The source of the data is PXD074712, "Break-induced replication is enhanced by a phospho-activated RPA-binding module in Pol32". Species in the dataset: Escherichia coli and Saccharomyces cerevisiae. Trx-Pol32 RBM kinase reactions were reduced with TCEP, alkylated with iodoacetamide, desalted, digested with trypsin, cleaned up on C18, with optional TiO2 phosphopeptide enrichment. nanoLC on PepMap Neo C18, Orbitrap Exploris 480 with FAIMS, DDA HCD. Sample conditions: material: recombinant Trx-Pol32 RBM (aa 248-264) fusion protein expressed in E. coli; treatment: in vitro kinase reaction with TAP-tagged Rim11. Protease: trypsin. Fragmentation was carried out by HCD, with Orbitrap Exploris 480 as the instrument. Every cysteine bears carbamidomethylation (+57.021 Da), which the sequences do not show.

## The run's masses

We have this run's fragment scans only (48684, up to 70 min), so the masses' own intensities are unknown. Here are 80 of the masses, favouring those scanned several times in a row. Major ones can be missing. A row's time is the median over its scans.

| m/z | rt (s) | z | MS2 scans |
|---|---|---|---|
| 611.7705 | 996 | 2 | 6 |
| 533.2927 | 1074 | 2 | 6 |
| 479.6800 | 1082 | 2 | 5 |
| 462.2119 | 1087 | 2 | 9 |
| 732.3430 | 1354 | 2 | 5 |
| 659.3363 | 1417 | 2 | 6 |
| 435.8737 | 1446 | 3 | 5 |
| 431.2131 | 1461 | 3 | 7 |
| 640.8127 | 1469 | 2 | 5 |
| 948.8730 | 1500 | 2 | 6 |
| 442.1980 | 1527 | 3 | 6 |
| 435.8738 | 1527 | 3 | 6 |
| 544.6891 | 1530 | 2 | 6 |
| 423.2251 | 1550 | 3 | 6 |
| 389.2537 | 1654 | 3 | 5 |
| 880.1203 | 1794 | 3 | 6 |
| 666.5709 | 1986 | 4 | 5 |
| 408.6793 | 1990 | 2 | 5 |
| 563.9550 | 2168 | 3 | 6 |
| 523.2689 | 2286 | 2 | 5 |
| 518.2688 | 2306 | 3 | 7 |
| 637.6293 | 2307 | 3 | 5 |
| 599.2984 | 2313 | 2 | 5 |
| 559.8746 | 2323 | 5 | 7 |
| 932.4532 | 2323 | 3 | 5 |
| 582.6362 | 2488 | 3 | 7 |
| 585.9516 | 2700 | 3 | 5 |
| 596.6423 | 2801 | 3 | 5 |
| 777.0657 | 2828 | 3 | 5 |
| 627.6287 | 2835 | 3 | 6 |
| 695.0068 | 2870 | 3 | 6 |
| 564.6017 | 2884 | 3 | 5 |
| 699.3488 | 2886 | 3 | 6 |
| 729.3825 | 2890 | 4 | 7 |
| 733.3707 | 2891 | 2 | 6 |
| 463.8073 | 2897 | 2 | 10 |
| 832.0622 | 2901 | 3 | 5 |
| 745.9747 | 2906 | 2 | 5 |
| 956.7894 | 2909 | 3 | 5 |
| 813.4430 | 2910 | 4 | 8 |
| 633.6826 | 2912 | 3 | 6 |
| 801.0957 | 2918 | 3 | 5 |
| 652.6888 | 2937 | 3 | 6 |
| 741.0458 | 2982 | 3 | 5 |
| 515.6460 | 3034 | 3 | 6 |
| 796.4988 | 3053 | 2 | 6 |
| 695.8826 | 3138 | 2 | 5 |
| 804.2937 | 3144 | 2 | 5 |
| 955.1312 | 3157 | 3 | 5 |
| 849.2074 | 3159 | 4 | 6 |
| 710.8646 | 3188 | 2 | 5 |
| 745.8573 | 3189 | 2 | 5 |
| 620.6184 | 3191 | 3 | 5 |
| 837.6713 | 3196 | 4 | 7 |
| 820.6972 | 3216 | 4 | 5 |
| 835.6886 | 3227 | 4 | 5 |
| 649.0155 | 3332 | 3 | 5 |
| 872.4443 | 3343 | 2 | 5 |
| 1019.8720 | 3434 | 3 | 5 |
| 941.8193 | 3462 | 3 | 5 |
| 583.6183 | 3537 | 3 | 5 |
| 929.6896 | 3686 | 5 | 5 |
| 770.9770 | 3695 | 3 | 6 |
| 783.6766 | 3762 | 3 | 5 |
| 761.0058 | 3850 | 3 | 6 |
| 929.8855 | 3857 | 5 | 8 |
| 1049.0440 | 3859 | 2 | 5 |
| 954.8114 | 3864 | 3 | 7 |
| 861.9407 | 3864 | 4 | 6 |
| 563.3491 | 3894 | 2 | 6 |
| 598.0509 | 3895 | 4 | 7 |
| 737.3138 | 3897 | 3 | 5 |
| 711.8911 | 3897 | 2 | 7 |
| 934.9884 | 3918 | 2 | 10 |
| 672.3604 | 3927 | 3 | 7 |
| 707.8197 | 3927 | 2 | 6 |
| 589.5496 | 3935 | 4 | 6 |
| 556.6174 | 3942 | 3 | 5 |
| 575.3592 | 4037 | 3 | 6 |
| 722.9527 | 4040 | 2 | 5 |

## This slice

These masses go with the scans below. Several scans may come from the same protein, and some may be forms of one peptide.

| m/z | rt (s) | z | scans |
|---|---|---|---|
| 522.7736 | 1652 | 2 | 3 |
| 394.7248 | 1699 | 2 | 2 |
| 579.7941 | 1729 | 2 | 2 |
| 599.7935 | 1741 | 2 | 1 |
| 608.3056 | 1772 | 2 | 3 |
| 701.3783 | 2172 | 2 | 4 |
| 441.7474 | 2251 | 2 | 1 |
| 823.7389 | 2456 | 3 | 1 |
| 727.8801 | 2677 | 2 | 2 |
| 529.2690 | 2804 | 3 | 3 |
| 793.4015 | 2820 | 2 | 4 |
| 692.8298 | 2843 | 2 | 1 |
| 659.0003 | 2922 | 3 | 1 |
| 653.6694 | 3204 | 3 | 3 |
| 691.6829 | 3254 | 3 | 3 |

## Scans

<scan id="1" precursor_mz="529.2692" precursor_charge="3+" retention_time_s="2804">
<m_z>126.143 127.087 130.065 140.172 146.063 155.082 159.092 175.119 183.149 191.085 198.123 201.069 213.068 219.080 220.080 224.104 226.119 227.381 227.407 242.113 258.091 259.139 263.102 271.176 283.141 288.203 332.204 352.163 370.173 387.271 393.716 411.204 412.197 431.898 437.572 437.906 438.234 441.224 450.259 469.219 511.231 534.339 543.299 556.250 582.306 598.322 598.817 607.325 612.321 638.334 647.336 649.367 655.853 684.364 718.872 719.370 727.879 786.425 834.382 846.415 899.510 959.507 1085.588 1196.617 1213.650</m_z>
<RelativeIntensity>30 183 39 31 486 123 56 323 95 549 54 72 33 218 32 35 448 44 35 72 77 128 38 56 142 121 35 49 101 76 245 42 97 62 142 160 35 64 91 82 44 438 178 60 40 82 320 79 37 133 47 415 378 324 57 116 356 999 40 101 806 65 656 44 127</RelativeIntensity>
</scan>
Annotation: 175.119 (y1 +R), 288.203 (y2 +L), 387.271 (y3 +V), 534.339 (y4 +F), 649.367 (y5 +D), 786.425 (y6 +H), 393.716 (y6++), 899.510 (y7 +L), 450.259 (y7++), 1085.588 (y8 +W), 543.299 (y8++), 1213.650 (y9 +Q), 607.325 (y9++), 655.853 (y10++ +P), 437.572 (y10+++), 684.364 (y11++ +G), 727.879 (y12++ +S), 219.080 (b2 +MS), 469.219 (b8++), 271.176 (y2-NH3), 1196.617 (y9-NH3), 598.322 (y9-H2O++), 598.817 (y9-NH3++), 647.336 (y10-NH3++), 718.872 (y12-H2O++), 719.370 (y12-NH3++), 201.069 (b2-H2O), 258.091 (b3-H2O), 191.085 (a2), 127.087 (internal GP-CO), 155.082 (internal GP), 198.123 (internal PQ-CO), 224.104 (internal SGP-H2O), 226.119 (internal PQ), 242.113 (internal SGP), 263.102 (internal DF), 283.141 (internal GPQ), 370.173 (internal SGPQ), 412.197 (internal PQW), 159.092 (imm(W)), 220.080 (b2 iso1), 437.906 (y10+++ iso1)
Candidate: MSGPQWLHDFVLR
Match confidence: almost certain, 99%

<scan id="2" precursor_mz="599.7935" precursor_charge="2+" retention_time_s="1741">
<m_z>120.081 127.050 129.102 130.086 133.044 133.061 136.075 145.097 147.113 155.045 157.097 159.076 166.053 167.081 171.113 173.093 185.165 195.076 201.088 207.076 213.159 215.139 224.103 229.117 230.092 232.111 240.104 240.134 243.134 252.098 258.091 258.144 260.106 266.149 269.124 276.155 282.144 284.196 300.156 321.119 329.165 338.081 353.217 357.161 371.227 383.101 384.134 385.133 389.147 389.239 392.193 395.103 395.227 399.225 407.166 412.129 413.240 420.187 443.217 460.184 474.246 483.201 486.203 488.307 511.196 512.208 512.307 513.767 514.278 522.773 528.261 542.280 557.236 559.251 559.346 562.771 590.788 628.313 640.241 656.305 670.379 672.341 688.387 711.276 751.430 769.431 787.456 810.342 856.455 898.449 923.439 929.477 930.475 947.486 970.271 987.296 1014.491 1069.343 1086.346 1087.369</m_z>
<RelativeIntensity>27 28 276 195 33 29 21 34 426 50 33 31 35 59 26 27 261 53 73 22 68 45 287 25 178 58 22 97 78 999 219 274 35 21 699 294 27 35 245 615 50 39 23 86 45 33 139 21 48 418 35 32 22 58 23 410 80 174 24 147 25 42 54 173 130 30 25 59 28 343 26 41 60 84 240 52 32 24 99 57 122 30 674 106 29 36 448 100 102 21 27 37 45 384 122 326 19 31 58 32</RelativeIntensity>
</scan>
Annotation: 147.113 (y1 +K), 276.155 (y2 +E), 389.239 (y3 +L), 488.307 (y4 +V), 559.346 (y5 +A), 688.387 (y6 +E), 787.456 (y7 +V), 947.486 (y8 +C), 474.246 (y8++), 522.773 (y9++ +P), 155.045 (b2 +GN(-17.03)), 252.098 (b3 +P), 412.129 (b4 +C), 511.196 (b5 +V), 640.241 (b6 +E), 711.276 (b7 +A), 810.342 (b8 +V), 129.102 (y1-H2O), 130.086 (y1-NH3), 258.144 (y2-H2O), 371.227 (y3-H2O), 670.379 (y6-H2O), 929.477 (y8-H2O), 513.767 (y9-H2O++), 562.771 (y10-NH3++), 395.103 (b4-NH3), 127.050 (a2), 224.103 (a3), 384.134 (a4), 483.201 (a5), 590.788 (precursor-H2O++), 167.081 (internal N(-17.03)P-CO), 171.113 (internal AV), 173.093 (internal EA-CO), 185.165 (internal VL-CO), 195.076 (internal N(-17.03)P), 201.088 (internal EA), 213.159 (internal VL), 215.139 (internal LE-CO), 229.117 (internal VE), 232.111 (internal CV-CO), 243.134 (internal LE), 258.091 (internal PC), 260.106 (internal CV), 282.144 (internal VEA-H2O), 284.196 (internal AVL), 300.156 (internal VEA), 357.161 (internal PCV), 389.147 (internal CVE), 399.225 (internal VEAV), 413.240 (internal EAVL), 460.184 (internal CVEA), 486.203 (internal PCVE), 557.236 (internal PCVEA), 656.305 (internal PCVEAV), 133.044 (imm(C(cam)))
Candidate: GN(-17.03)PCVEAVLEK
Match confidence: more likely than not, 75%

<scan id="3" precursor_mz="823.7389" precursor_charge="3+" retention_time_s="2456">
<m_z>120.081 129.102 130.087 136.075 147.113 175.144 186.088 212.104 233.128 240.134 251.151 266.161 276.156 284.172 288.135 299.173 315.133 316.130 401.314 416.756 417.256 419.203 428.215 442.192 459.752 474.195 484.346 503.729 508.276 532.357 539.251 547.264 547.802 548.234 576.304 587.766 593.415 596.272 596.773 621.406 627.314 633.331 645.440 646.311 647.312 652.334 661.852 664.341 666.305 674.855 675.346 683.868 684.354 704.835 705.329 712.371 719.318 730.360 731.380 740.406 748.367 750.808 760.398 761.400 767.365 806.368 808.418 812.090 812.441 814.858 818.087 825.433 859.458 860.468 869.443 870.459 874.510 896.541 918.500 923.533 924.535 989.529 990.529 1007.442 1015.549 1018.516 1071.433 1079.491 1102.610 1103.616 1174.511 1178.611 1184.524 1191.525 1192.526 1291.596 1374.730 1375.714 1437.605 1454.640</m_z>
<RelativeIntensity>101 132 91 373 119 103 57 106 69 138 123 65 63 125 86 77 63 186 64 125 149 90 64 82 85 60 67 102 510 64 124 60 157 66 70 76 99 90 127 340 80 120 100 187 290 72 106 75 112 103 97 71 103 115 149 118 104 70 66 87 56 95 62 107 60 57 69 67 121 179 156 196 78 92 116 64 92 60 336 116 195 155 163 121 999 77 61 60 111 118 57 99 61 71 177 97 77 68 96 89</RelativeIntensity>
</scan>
Annotation: 147.113 (y1 +K), 276.156 (y2 +E), 918.500 (y8), 459.752 (y8++), 1015.549 (y9 +P), 508.276 (y9++), 1178.611 (y10 +Y), 419.203 (b4), 647.312 (b6 +EV), 748.367 (b7 +T), 1007.442 (b10 +GSD), 1192.526 (b12 +AN), 596.773 (b12++), 1291.596 (b13 +V), 646.311 (b13++), 1454.640 (b14 +Y), 129.102 (y1-H2O), 130.087 (y1-NH3), 730.360 (b7-H2O), 1174.511 (b12-H2O), 587.766 (b12-H2O++), 1437.605 (b14-NH3), 719.318 (b14-NH3++), 767.365 (b15-H2O++), 627.314 (internal PPMSTL), 136.075 (imm(Y))
Candidate: (-17.03)-QLGHEVTGSDANVYPPMSTLLEK
Match confidence: highly likely, 90%

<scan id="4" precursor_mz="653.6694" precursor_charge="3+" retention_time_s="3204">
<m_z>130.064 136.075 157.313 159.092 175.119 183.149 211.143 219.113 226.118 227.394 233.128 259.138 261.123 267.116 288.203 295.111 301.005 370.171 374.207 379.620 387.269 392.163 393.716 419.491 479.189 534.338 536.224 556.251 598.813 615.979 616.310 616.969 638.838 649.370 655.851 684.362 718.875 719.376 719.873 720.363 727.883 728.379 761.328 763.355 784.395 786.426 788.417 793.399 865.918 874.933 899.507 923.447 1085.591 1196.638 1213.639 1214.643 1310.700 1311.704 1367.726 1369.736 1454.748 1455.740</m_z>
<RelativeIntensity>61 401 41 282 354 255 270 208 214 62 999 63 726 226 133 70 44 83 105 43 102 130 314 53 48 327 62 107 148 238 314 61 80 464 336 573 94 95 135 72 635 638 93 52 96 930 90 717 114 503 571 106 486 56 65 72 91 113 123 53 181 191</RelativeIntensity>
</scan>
Against scan 1, the neutral mass is about 373.20 Da heavier. Shared peaks include scan 1's y6, y6++, y7, y8, y9, y10++, y11++ and y12++.
Annotation: 175.119 (y1 +R), 288.203 (y2 +L), 387.269 (y3 +V), 534.338 (y4 +F), 649.370 (y5 +D), 786.426 (y6 +H), 393.716 (y6++), 899.507 (y7 +L), 1085.591 (y8 +W), 1213.639 (y9 +Q), 1310.700 (y10 +P), 655.851 (y10++), 1367.726 (y11 +G), 684.362 (y11++), 1454.748 (y12 +S), 727.883 (y12++), 793.399 (y13++ +M), 874.933 (y14++ +Y), 923.447 (y15++ +P), 211.143 (b2 +IP), 374.207 (b3 +Y), 598.813 (y9-NH3++), 718.875 (y12-H2O++), 719.376 (y12-NH3++), 784.395 (y13-H2O++), 865.918 (y14-H2O++), 183.149 (a2), 226.118 (internal PQ), 233.128 (internal PY-CO), 261.123 (internal PY), 267.116 (internal YM-CO), 295.111 (internal YM), 370.171 (internal SGPQ), 392.163 (internal PYM), 136.075 (imm(Y)), 159.092 (imm(W)), 719.873 (y12-NH3++ iso1), 728.379 (y12++ iso1), 1214.643 (y9 iso1), 1311.704 (y10 iso1), 1455.740 (y12 iso1)
Candidate: IPYMSGPQWLHDFVLR
Match confidence: almost certain, 99%

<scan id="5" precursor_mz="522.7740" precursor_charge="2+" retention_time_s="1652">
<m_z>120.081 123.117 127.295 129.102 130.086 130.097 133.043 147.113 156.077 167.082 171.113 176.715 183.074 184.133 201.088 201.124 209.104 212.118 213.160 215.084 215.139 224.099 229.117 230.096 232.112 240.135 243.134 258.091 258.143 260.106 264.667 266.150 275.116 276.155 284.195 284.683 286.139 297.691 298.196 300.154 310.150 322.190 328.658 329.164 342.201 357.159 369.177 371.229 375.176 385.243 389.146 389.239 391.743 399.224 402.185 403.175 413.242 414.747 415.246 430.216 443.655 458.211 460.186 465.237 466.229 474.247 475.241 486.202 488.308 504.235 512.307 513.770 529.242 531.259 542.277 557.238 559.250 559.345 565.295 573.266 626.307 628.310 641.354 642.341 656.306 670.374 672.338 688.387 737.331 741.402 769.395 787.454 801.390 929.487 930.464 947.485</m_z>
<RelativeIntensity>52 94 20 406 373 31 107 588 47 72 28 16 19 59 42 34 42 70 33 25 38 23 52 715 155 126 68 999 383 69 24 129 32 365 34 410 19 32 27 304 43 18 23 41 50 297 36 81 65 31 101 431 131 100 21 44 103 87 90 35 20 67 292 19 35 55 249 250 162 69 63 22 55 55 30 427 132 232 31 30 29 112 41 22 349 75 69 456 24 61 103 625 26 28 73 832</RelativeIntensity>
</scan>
Annotation: 147.113 (y1 +K), 276.155 (y2 +E), 389.239 (y3 +L), 488.308 (y4 +V), 559.345 (y5 +A), 688.387 (y6 +E), 787.454 (y7 +V), 947.485 (y8 +C), 474.247 (y8++), 258.091 (b2 +PC), 357.159 (b3 +V), 486.202 (b4 +E), 557.238 (b5 +A), 656.306 (b6 +V), 769.395 (b7 +L), 129.102 (y1-H2O), 130.086 (y1-NH3), 258.143 (y2-H2O), 371.229 (y3-H2O), 670.374 (y6-H2O), 930.464 (y8-NH3), 465.237 (y8-H2O++), 230.096 (a2), 329.164 (a3), 529.242 (a5), 628.310 (a6), 513.770 (precursor-H2O++), 171.113 (internal AV), 183.074 (internal EA-H2O), 201.088 (internal EA), 201.124 (internal VE-CO), 213.160 (internal VL), 215.139 (internal LE-CO), 229.117 (internal VE), 232.112 (internal CV-CO), 243.134 (internal LE), 260.106 (internal CV), 284.195 (internal AVL), 300.154 (internal VEA), 342.201 (internal VLE), 389.146 (internal CVE), 399.224 (internal VEAV), 413.242 (internal EAVL), 460.186 (internal CVEA), 133.043 (imm(C(cam)))
Candidate: PCVEAVLEK
Match confidence: almost certain, 99%

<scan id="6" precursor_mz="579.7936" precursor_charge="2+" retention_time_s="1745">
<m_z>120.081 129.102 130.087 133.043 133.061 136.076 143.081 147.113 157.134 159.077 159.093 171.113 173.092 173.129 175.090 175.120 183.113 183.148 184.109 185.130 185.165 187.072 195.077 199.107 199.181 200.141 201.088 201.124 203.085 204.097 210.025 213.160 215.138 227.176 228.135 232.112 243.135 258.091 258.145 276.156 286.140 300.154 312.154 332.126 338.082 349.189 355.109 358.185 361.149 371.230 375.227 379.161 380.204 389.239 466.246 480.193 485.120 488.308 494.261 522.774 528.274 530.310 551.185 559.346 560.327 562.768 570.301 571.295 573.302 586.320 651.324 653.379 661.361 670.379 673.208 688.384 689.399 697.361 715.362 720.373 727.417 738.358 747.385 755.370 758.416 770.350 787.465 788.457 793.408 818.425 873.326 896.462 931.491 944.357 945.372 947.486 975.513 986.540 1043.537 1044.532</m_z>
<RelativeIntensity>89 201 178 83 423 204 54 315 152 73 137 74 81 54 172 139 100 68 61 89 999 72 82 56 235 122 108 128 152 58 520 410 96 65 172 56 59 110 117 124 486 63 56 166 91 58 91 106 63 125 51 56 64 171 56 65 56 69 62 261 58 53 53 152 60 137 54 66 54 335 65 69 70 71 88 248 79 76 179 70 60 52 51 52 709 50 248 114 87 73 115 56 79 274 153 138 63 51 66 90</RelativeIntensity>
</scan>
Compared with scan 5, the neutral mass is about 114.04 Da heavier. The peaks in common include that scan's y1, y2, y3, y4, y5, y6 and y8. Moved by the same mass: that scan's b6 to 770.350 (b7 here).
Annotation: 147.113 (y1 +K), 276.156 (y2 +E), 389.239 (y3 +L), 488.308 (y4 +V), 559.346 (y5 +A), 688.384 (y6 +E), 947.486 (y8 +CV), 1044.532 (y9 +P), 522.774 (y9++), 770.350 (b7), 129.102 (y1-H2O), 130.087 (y1-NH3), 258.145 (y2-H2O), 371.230 (y3-H2O), 670.379 (y6-H2O), 195.077 (b2-NH3), 355.109 (b3-NH3), 184.109 (a2), 133.043 (imm(C(cam)))
Candidate: NPCVEAVLEK
Match confidence: almost certain, 99%

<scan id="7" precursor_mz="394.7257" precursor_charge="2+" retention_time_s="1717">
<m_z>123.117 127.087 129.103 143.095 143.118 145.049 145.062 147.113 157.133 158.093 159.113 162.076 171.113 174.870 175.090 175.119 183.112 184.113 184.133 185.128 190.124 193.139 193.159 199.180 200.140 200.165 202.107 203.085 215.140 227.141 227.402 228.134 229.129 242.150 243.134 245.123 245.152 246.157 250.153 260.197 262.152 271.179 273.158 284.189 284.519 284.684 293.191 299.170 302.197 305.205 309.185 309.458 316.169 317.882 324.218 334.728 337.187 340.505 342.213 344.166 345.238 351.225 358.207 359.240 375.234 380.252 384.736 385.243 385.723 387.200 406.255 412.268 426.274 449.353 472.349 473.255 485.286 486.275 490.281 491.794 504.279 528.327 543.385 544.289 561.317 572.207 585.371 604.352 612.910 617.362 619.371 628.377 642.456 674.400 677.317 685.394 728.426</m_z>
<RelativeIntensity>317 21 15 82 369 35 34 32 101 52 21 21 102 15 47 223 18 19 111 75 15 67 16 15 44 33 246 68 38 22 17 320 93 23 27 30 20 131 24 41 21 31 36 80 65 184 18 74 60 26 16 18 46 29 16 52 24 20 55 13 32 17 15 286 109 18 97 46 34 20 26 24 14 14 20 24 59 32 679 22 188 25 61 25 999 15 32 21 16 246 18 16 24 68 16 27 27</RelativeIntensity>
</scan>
Annotation: 175.119 (y1 +R), 246.157 (y2 +A), 359.240 (y3 +L), 490.281 (y4 +M), 561.317 (y5 +A), 674.400 (y6 +L), 228.134 (b3 +GGL), 299.170 (b4 +A), 158.093 (y1-NH3), 229.129 (y2-NH3), 342.213 (y3-NH3), 473.255 (y4-NH3), 544.289 (y5-NH3), 200.140 (a3), 271.179 (a4), 385.723 (precursor-H2O++), 143.118 (internal GL-CO), 157.133 (internal LA-CO), 171.113 (internal GL), 175.090 (internal AM-CO), 185.128 (internal LA), 203.085 (internal AM), 242.150 (internal GLA), 316.169 (internal LAM)
Candidate: GGLAMLAR
Match confidence: almost certain, 99%

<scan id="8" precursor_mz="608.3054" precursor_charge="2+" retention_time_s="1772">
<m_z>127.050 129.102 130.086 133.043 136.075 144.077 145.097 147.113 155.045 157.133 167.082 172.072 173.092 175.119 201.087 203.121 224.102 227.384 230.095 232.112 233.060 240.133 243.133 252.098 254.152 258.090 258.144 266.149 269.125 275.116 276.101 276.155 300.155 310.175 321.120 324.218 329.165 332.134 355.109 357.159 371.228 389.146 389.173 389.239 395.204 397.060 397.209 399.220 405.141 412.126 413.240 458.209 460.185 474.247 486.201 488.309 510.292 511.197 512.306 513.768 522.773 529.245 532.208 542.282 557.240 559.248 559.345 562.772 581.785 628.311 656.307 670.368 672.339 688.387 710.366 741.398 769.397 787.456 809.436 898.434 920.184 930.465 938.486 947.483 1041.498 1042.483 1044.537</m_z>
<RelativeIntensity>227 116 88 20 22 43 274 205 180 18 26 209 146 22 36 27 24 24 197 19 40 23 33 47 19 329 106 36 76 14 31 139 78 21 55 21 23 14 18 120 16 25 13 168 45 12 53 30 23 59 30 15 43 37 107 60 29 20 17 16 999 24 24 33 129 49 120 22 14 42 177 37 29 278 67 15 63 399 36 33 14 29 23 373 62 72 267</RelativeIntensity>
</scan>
Against scan 6, this peptide measures about 57.02 Da heavier. Recurring here: scan 6's y2, y3, y4, y5, y6, y8, y9 and y9++.
Annotation: 147.113 (y1 +K), 276.155 (y2 +E), 389.239 (y3 +L), 488.309 (y4 +V), 559.345 (y5 +A), 688.387 (y6 +E), 787.456 (y7 +V), 947.483 (y8 +C), 474.247 (y8++), 1044.537 (y9 +P), 522.773 (y9++), 172.072 (b2 +GN), 269.125 (b3 +P), 129.102 (y1-H2O), 130.086 (y1-NH3), 258.144 (y2-H2O), 371.228 (y3-H2O), 930.465 (y8-NH3), 513.768 (y9-H2O++), 155.045 (b2-NH3), 252.098 (b3-NH3), 412.126 (b4-NH3), 511.197 (b5-NH3), 144.077 (a2), 173.092 (internal EA-CO), 201.087 (internal EA), 230.095 (internal PC-CO), 243.133 (internal LE), 258.090 (internal PC), 300.155 (internal VEA), 357.159 (internal PCV), 389.146 (internal CVE), 399.220 (internal VEAV), 413.240 (internal EAVL), 460.185 (internal CVEA), 486.201 (internal PCVE), 557.240 (internal PCVEA), 656.307 (internal PCVEAV), 133.043 (imm(C(cam)))
Candidate: GNPCVEAVLEK
Match confidence: almost certain, 99%

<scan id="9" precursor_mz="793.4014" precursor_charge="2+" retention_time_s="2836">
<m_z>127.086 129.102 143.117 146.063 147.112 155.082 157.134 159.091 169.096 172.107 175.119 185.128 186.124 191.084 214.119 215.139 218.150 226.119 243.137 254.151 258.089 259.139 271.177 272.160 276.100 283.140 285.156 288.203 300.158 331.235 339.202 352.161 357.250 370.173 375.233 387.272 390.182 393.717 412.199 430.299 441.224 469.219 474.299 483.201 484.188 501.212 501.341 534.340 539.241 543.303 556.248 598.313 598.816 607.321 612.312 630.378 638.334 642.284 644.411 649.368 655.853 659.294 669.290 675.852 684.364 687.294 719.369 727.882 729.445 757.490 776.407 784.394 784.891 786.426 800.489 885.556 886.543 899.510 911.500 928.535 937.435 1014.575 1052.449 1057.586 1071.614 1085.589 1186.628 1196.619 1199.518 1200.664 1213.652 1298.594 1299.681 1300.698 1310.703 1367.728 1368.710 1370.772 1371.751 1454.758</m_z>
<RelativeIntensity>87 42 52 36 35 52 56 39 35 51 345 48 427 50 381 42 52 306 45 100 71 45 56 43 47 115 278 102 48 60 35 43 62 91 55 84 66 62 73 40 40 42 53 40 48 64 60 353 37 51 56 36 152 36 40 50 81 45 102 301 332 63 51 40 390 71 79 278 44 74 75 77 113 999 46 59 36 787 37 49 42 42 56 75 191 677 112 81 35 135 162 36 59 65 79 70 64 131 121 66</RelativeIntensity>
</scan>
Same neutral mass as scan 1, in a different charge state. Shared peaks include that scan's y7, y8, y8++, y9, y9++, y10++, y11++ and y12++.
Annotation: 175.119 (y1 +R), 288.203 (y2 +L), 387.272 (y3 +V), 534.340 (y4 +F), 649.368 (y5 +D), 786.426 (y6 +H), 393.717 (y6++), 899.510 (y7 +L), 1085.589 (y8 +W), 543.303 (y8++), 1213.652 (y9 +Q), 607.321 (y9++), 1310.703 (y10 +P), 655.853 (y10++), 1367.728 (y11 +G), 684.364 (y11++), 1454.758 (y12 +S), 727.882 (y12++), 276.100 (b3 +MSG), 501.212 (b5 +PQ), 687.294 (b6 +W), 937.435 (b8 +LH), 469.219 (b8++), 1199.518 (b10 +DF), 1298.594 (b11 +V), 271.177 (y2-NH3), 1196.619 (y9-NH3), 598.816 (y9-NH3++), 675.852 (y11-NH3++), 719.369 (y12-NH3++), 258.089 (b3-H2O), 483.201 (b5-H2O), 484.188 (b5-NH3), 191.084 (a2), 659.294 (a6), 784.394 (precursor-H2O++), 784.891 (precursor-NH3++), 127.086 (internal GP-CO), 155.082 (internal GP), 226.119 (internal PQ), 283.140 (internal GPQ), 370.173 (internal SGPQ), 412.199 (internal PQW), 159.091 (imm(W))
Candidate: MSGPQWLHDFVLR
Match confidence: almost certain, 99%

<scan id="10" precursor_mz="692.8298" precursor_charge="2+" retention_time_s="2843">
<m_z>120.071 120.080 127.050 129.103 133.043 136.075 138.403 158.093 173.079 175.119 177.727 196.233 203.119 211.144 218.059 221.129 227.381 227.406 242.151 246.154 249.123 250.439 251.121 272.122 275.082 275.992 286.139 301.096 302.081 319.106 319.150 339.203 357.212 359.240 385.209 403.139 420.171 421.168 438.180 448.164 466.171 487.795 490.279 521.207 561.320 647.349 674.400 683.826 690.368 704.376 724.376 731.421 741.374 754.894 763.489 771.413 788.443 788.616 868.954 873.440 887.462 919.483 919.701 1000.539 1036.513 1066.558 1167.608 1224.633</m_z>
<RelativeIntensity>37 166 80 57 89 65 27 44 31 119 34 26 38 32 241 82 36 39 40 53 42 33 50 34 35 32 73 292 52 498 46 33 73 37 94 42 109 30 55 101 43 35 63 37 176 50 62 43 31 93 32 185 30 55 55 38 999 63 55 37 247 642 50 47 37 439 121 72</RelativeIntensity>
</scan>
Compared with scan 7, this peptide measures about 596.21 Da heavier. Shared peaks include scan 7's y1, y2, y3, y4, y5 and y6.
Annotation: 175.119 (y1 +R), 246.154 (y2 +A), 359.240 (y3 +L), 490.279 (y4 +M), 561.320 (y5 +A), 674.400 (y6 +L), 731.421 (y7 +G), 788.443 (y8 +G), 919.483 (y9 +M), 1066.558 (y10 +F), 1167.608 (y11 +T), 1224.633 (y12 +G), 218.059 (b2 +CG), 319.106 (b3 +T), 466.171 (b4 +F), 158.093 (y1-NH3), 771.413 (y8-NH3), 301.096 (b3-H2O), 448.164 (b4-H2O), 133.043 (a1), 438.180 (a4), 683.826 (precursor-H2O++), 221.129 (internal TF-CO), 242.151 (internal GLA), 249.123 (internal TF), 120.080 (imm(F))
Candidate: CGTFMGGLAMLAR
Match confidence: almost certain, 99%

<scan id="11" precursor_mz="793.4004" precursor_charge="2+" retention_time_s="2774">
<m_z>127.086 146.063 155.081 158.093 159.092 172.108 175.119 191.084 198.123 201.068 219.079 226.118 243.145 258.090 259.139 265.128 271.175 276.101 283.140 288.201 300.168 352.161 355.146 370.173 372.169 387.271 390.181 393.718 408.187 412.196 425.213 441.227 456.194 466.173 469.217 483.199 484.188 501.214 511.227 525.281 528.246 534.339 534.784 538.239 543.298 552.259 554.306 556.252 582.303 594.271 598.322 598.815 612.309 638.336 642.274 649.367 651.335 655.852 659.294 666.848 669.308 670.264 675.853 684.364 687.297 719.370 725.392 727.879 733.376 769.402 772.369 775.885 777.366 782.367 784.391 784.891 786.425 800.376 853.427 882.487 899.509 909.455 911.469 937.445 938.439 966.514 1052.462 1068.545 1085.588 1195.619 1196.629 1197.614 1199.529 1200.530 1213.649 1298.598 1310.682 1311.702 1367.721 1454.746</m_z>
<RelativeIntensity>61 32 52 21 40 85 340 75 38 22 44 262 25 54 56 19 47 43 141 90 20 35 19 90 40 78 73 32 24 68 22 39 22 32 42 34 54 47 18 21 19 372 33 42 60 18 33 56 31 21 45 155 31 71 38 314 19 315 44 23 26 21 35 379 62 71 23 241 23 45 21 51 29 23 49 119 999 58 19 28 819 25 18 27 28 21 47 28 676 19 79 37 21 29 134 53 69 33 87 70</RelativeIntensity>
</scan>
The same neutral mass as scan 1, in a different charge state. The peaks in common include scan 1's y6++, y7, y8, y8++, y9, y10++, y11++ and y12++.
Annotation: 175.119 (y1 +R), 288.201 (y2 +L), 387.271 (y3 +V), 534.339 (y4 +F), 649.367 (y5 +D), 786.425 (y6 +H), 393.718 (y6++), 899.509 (y7 +L), 1085.588 (y8 +W), 543.298 (y8++), 1213.649 (y9 +Q), 655.852 (y10++ +P), 1367.721 (y11 +G), 684.364 (y11++), 1454.746 (y12 +S), 727.879 (y12++), 219.079 (b2 +MS), 276.101 (b3 +G), 501.214 (b5 +PQ), 687.297 (b6 +W), 800.376 (b7 +L), 469.217 (b8++ +H), 1052.462 (b9 +D), 1199.529 (b10 +F), 1298.598 (b11 +V), 158.093 (y1-NH3), 271.175 (y2-NH3), 769.402 (y6-NH3), 882.487 (y7-NH3), 534.784 (y8-NH3++), 1196.629 (y9-NH3), 598.322 (y9-H2O++), 598.815 (y9-NH3++), 675.853 (y11-NH3++), 719.370 (y12-NH3++), 201.068 (b2-H2O), 258.090 (b3-H2O), 355.146 (b4-H2O), 483.199 (b5-H2O), 484.188 (b5-NH3), 670.264 (b6-NH3), 782.367 (b7-H2O), 191.084 (a2), 659.294 (a6), 784.391 (precursor-H2O++), 784.891 (precursor-NH3++), 127.086 (internal GP-CO), 155.081 (internal GP), 198.123 (internal PQ-CO), 226.118 (internal PQ), 283.140 (internal GPQ), 300.168 (internal WL), 370.173 (internal SGPQ), 412.196 (internal PQW), 525.281 (internal PQWL), 552.259 (internal WLHD), 777.366 (internal PQWLHD), 159.092 (imm(W)), 1200.530 (b10 iso1)
Candidate: MSGPQWLHDFVLR
Match confidence: almost certain, 99%

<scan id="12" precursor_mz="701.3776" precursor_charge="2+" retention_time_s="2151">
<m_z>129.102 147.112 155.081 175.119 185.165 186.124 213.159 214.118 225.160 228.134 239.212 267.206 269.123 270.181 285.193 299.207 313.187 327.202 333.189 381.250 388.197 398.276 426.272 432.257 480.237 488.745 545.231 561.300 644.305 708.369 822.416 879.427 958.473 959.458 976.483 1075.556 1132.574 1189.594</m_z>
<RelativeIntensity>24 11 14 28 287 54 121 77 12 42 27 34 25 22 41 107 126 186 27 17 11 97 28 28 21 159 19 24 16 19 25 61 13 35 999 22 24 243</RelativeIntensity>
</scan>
Annotation: 175.119 (y1 +R), 333.189 (y3 +SA), 432.257 (y4 +V), 561.300 (y5 +E), 708.369 (y6 +F), 822.416 (y7 +N), 879.427 (y8 +G), 976.483 (y9 +P), 488.745 (y9++), 1075.556 (y10 +V), 1132.574 (y11 +G), 1189.594 (y12 +G), 213.159 (b2 +VI), 270.181 (b3 +G), 327.202 (b4 +G), 426.272 (b5 +V), 958.473 (y9-H2O), 959.458 (y9-NH3), 480.237 (y9-NH3++), 185.165 (a2), 299.207 (a4), 398.276 (a5), 155.081 (internal PG), 214.118 (internal GGV), 228.134 (internal IGG), 269.123 (internal PGN), 545.231 (internal PGNFE), 644.305 (internal PGNFEV)
Candidate: VIGGVPGNFEVSAR
Match confidence: almost certain, 99%

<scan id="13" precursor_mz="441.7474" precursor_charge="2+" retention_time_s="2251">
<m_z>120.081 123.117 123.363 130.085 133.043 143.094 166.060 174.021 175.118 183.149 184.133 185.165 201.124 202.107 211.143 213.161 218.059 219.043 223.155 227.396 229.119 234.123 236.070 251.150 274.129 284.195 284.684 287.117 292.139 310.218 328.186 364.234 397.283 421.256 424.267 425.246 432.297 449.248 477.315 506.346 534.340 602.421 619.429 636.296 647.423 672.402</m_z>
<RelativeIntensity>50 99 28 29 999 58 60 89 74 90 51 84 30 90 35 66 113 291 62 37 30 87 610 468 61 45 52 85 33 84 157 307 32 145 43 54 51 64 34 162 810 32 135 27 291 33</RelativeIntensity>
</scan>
Annotation: 236.070 (y2 +CG), 251.150 (b2 +IH), 364.234 (b3 +I), 477.315 (b4 +L), 534.340 (b5 +G), 647.423 (b6 +I), 218.059 (y2-H2O), 223.155 (a2), 506.346 (a5), 619.429 (a6), 284.195 (internal ILG), 397.283 (internal ILGI), 421.256 (internal HILG), 133.043 (imm(C(cam)))
Candidate: IHILGICG
Match confidence: almost certain, 98%

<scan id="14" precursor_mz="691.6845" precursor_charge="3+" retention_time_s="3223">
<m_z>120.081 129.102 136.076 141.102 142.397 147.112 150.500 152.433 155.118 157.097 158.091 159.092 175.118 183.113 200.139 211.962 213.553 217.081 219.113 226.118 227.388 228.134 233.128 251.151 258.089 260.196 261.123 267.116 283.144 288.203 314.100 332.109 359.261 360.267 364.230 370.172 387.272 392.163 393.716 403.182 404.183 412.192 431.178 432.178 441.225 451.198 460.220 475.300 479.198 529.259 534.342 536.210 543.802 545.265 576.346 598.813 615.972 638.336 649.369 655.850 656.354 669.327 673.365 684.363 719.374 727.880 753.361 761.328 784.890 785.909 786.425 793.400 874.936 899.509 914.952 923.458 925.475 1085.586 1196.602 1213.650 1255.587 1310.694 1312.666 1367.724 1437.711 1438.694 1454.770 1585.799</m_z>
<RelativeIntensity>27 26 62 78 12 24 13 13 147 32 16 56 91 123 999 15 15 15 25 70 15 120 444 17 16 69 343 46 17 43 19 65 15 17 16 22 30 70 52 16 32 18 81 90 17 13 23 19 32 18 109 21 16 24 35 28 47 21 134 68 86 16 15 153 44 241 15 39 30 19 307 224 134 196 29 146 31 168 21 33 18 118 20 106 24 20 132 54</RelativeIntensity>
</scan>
Against scan 4, this peptide measures about 114.05 Da heavier. Shared peaks include that scan's y10++, y11, y11++, y12, y12++, y13++, y14++ and y15++.
Annotation: 175.118 (y1 +R), 288.203 (y2 +L), 387.272 (y3 +V), 534.342 (y4 +F), 649.369 (y5 +D), 786.425 (y6 +H), 393.716 (y6++), 899.509 (y7 +L), 1085.586 (y8 +W), 1213.650 (y9 +Q), 1310.694 (y10 +P), 655.850 (y10++), 1367.724 (y11 +G), 684.363 (y11++), 1454.770 (y12 +S), 727.880 (y12++), 1585.799 (y13 +M), 793.400 (y13++), 874.936 (y14++ +Y), 923.458 (y15++ +P), 615.972 (y15+++), 228.134 (b2 +NI), 158.091 (y1-NH3), 598.813 (y9-NH3++), 1437.711 (y12-NH3), 719.374 (y12-NH3++), 784.890 (y13-NH3++), 914.952 (y15-NH3++), 200.139 (a2), 226.118 (internal PQ), 233.128 (internal PY-CO), 251.151 (internal LH), 261.123 (internal PY), 370.172 (internal SGPQ), 392.163 (internal PYM), 479.198 (internal PYMS), 120.081 (imm(F)), 136.076 (imm(Y)), 159.092 (imm(W)), 656.354 (y10++ iso1)
Candidate: NIPYMSGPQWLHDFVLR
Match confidence: almost certain, 99%

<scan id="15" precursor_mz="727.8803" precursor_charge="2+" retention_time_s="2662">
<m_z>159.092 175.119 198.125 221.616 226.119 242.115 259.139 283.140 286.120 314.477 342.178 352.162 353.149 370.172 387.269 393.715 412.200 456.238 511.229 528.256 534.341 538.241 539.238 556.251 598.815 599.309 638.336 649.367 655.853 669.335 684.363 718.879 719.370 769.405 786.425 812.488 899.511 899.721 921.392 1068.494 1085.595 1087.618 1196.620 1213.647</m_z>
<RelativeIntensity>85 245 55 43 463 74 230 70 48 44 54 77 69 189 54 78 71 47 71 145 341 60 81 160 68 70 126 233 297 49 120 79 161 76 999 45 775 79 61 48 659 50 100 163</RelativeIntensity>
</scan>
Against scan 1, this peptide measures about 131.04 Da lighter. Recurring here: that scan's y5, y6, y6++, y7, y8, y9, y10++ and y11++.
Annotation: 175.119 (y1 +R), 387.269 (y3 +VL), 534.341 (y4 +F), 649.367 (y5 +D), 786.425 (y6 +H), 393.715 (y6++), 899.511 (y7 +L), 1085.595 (y8 +W), 1213.647 (y9 +Q), 655.853 (y10++ +P), 684.363 (y11++ +G), 242.115 (b3 +SGP), 370.172 (b4 +Q), 556.251 (b5 +W), 669.335 (b6 +L), 1068.494 (b9 +HDF), 769.405 (y6-NH3), 1196.620 (y9-NH3), 598.815 (y9-NH3++), 352.162 (b4-H2O), 353.149 (b4-NH3), 538.241 (b5-H2O), 342.178 (a4), 528.256 (a5), 718.879 (precursor-H2O++), 719.370 (precursor-NH3++), 198.125 (internal PQ-CO), 226.119 (internal PQ), 283.140 (internal GPQ), 412.200 (internal PQW), 159.092 (imm(W))
Candidate: SGPQWLHDFVLR
Match confidence: almost certain, 99%

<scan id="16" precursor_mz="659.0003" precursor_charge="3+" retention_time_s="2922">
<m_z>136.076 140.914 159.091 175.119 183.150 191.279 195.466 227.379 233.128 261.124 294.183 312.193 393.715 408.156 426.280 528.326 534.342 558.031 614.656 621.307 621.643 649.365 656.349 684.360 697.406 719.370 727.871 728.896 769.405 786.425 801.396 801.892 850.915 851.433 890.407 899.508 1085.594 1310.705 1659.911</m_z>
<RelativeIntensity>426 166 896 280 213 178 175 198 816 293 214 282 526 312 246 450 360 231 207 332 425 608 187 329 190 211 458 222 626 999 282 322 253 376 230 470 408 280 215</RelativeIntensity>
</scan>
Relative to scan 4, the neutral mass is about 15.99 Da heavier. Shared peaks include that scan's y5, y6, y6++, y7, y8, y10, y11++ and y12++. Moved by the same mass, divided by the ion's charge: scan 4's y13++ to 801.396.
Annotation: 175.119 (y1 +R), 534.342 (y4 +FVL), 649.365 (y5 +D), 786.425 (y6 +H), 393.715 (y6++), 899.508 (y7 +L), 1085.594 (y8 +W), 1310.705 (y10 +PQ), 684.360 (y11++ +G), 727.871 (y12++ +S), 801.396 (y13++ +M(+15.99)), 621.307 (y15+++ +PY), 890.407 (b8), 769.405 (y6-NH3), 719.370 (y12-NH3++), 183.150 (a2), 233.128 (internal PY-CO), 261.124 (internal PY), 408.156 (internal PYM(+15.99)), 136.076 (imm(Y)), 159.091 (imm(W)), 621.643 (y15+++ iso1), 801.892 (y13++ iso1)
Candidate: IPYM(+15.99)SGPQWLHDFVLR
Match confidence: almost certain, 99%

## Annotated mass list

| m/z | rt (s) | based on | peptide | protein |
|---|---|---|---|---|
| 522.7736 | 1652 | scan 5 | PCVEAVLEK | mpl |
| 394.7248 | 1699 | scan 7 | GGLAMLAR | mpl |
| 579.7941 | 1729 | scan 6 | NPCVEAVLEK | mpl |
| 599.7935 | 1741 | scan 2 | GN(-17.03)PCVEAVLEK (uncertain) | mpl, if the peptide is right |
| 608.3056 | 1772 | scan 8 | GNPCVEAVLEK | mpl |
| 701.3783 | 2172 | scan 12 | VIGGVPGNFEVSAR | a variant or close relative of mpl |
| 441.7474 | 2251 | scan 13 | IHILGICG | mpl |
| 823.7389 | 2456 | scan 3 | (-17.03)-QLGHEVTGSDANVYPPMSTLLEK | mpl |
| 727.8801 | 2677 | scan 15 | SGPQWLHDFVLR | mpl |
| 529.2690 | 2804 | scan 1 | MSGPQWLHDFVLR | mpl |
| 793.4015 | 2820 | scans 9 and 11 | MSGPQWLHDFVLR | mpl |
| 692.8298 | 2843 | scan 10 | CGTFMGGLAMLAR | mpl |
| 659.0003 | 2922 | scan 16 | IPYM(+15.99)SGPQWLHDFVLR | mpl |
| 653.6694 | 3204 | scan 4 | IPYMSGPQWLHDFVLR | mpl |
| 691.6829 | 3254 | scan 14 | NIPYMSGPQWLHDFVLR | mpl |

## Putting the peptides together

- Scans 1, 3, 4, 5, 6, 7, 8, 9, 10, 11, 12, 13, 14, 15 and 16: 12 peptides of UDP-N-acetylmuramate--L-alanyl-gamma-D-glutamyl-meso-2,6-diaminoheptandioate ligase (mpl, P37773) or of its close relatives. Scan 2 may belong here too.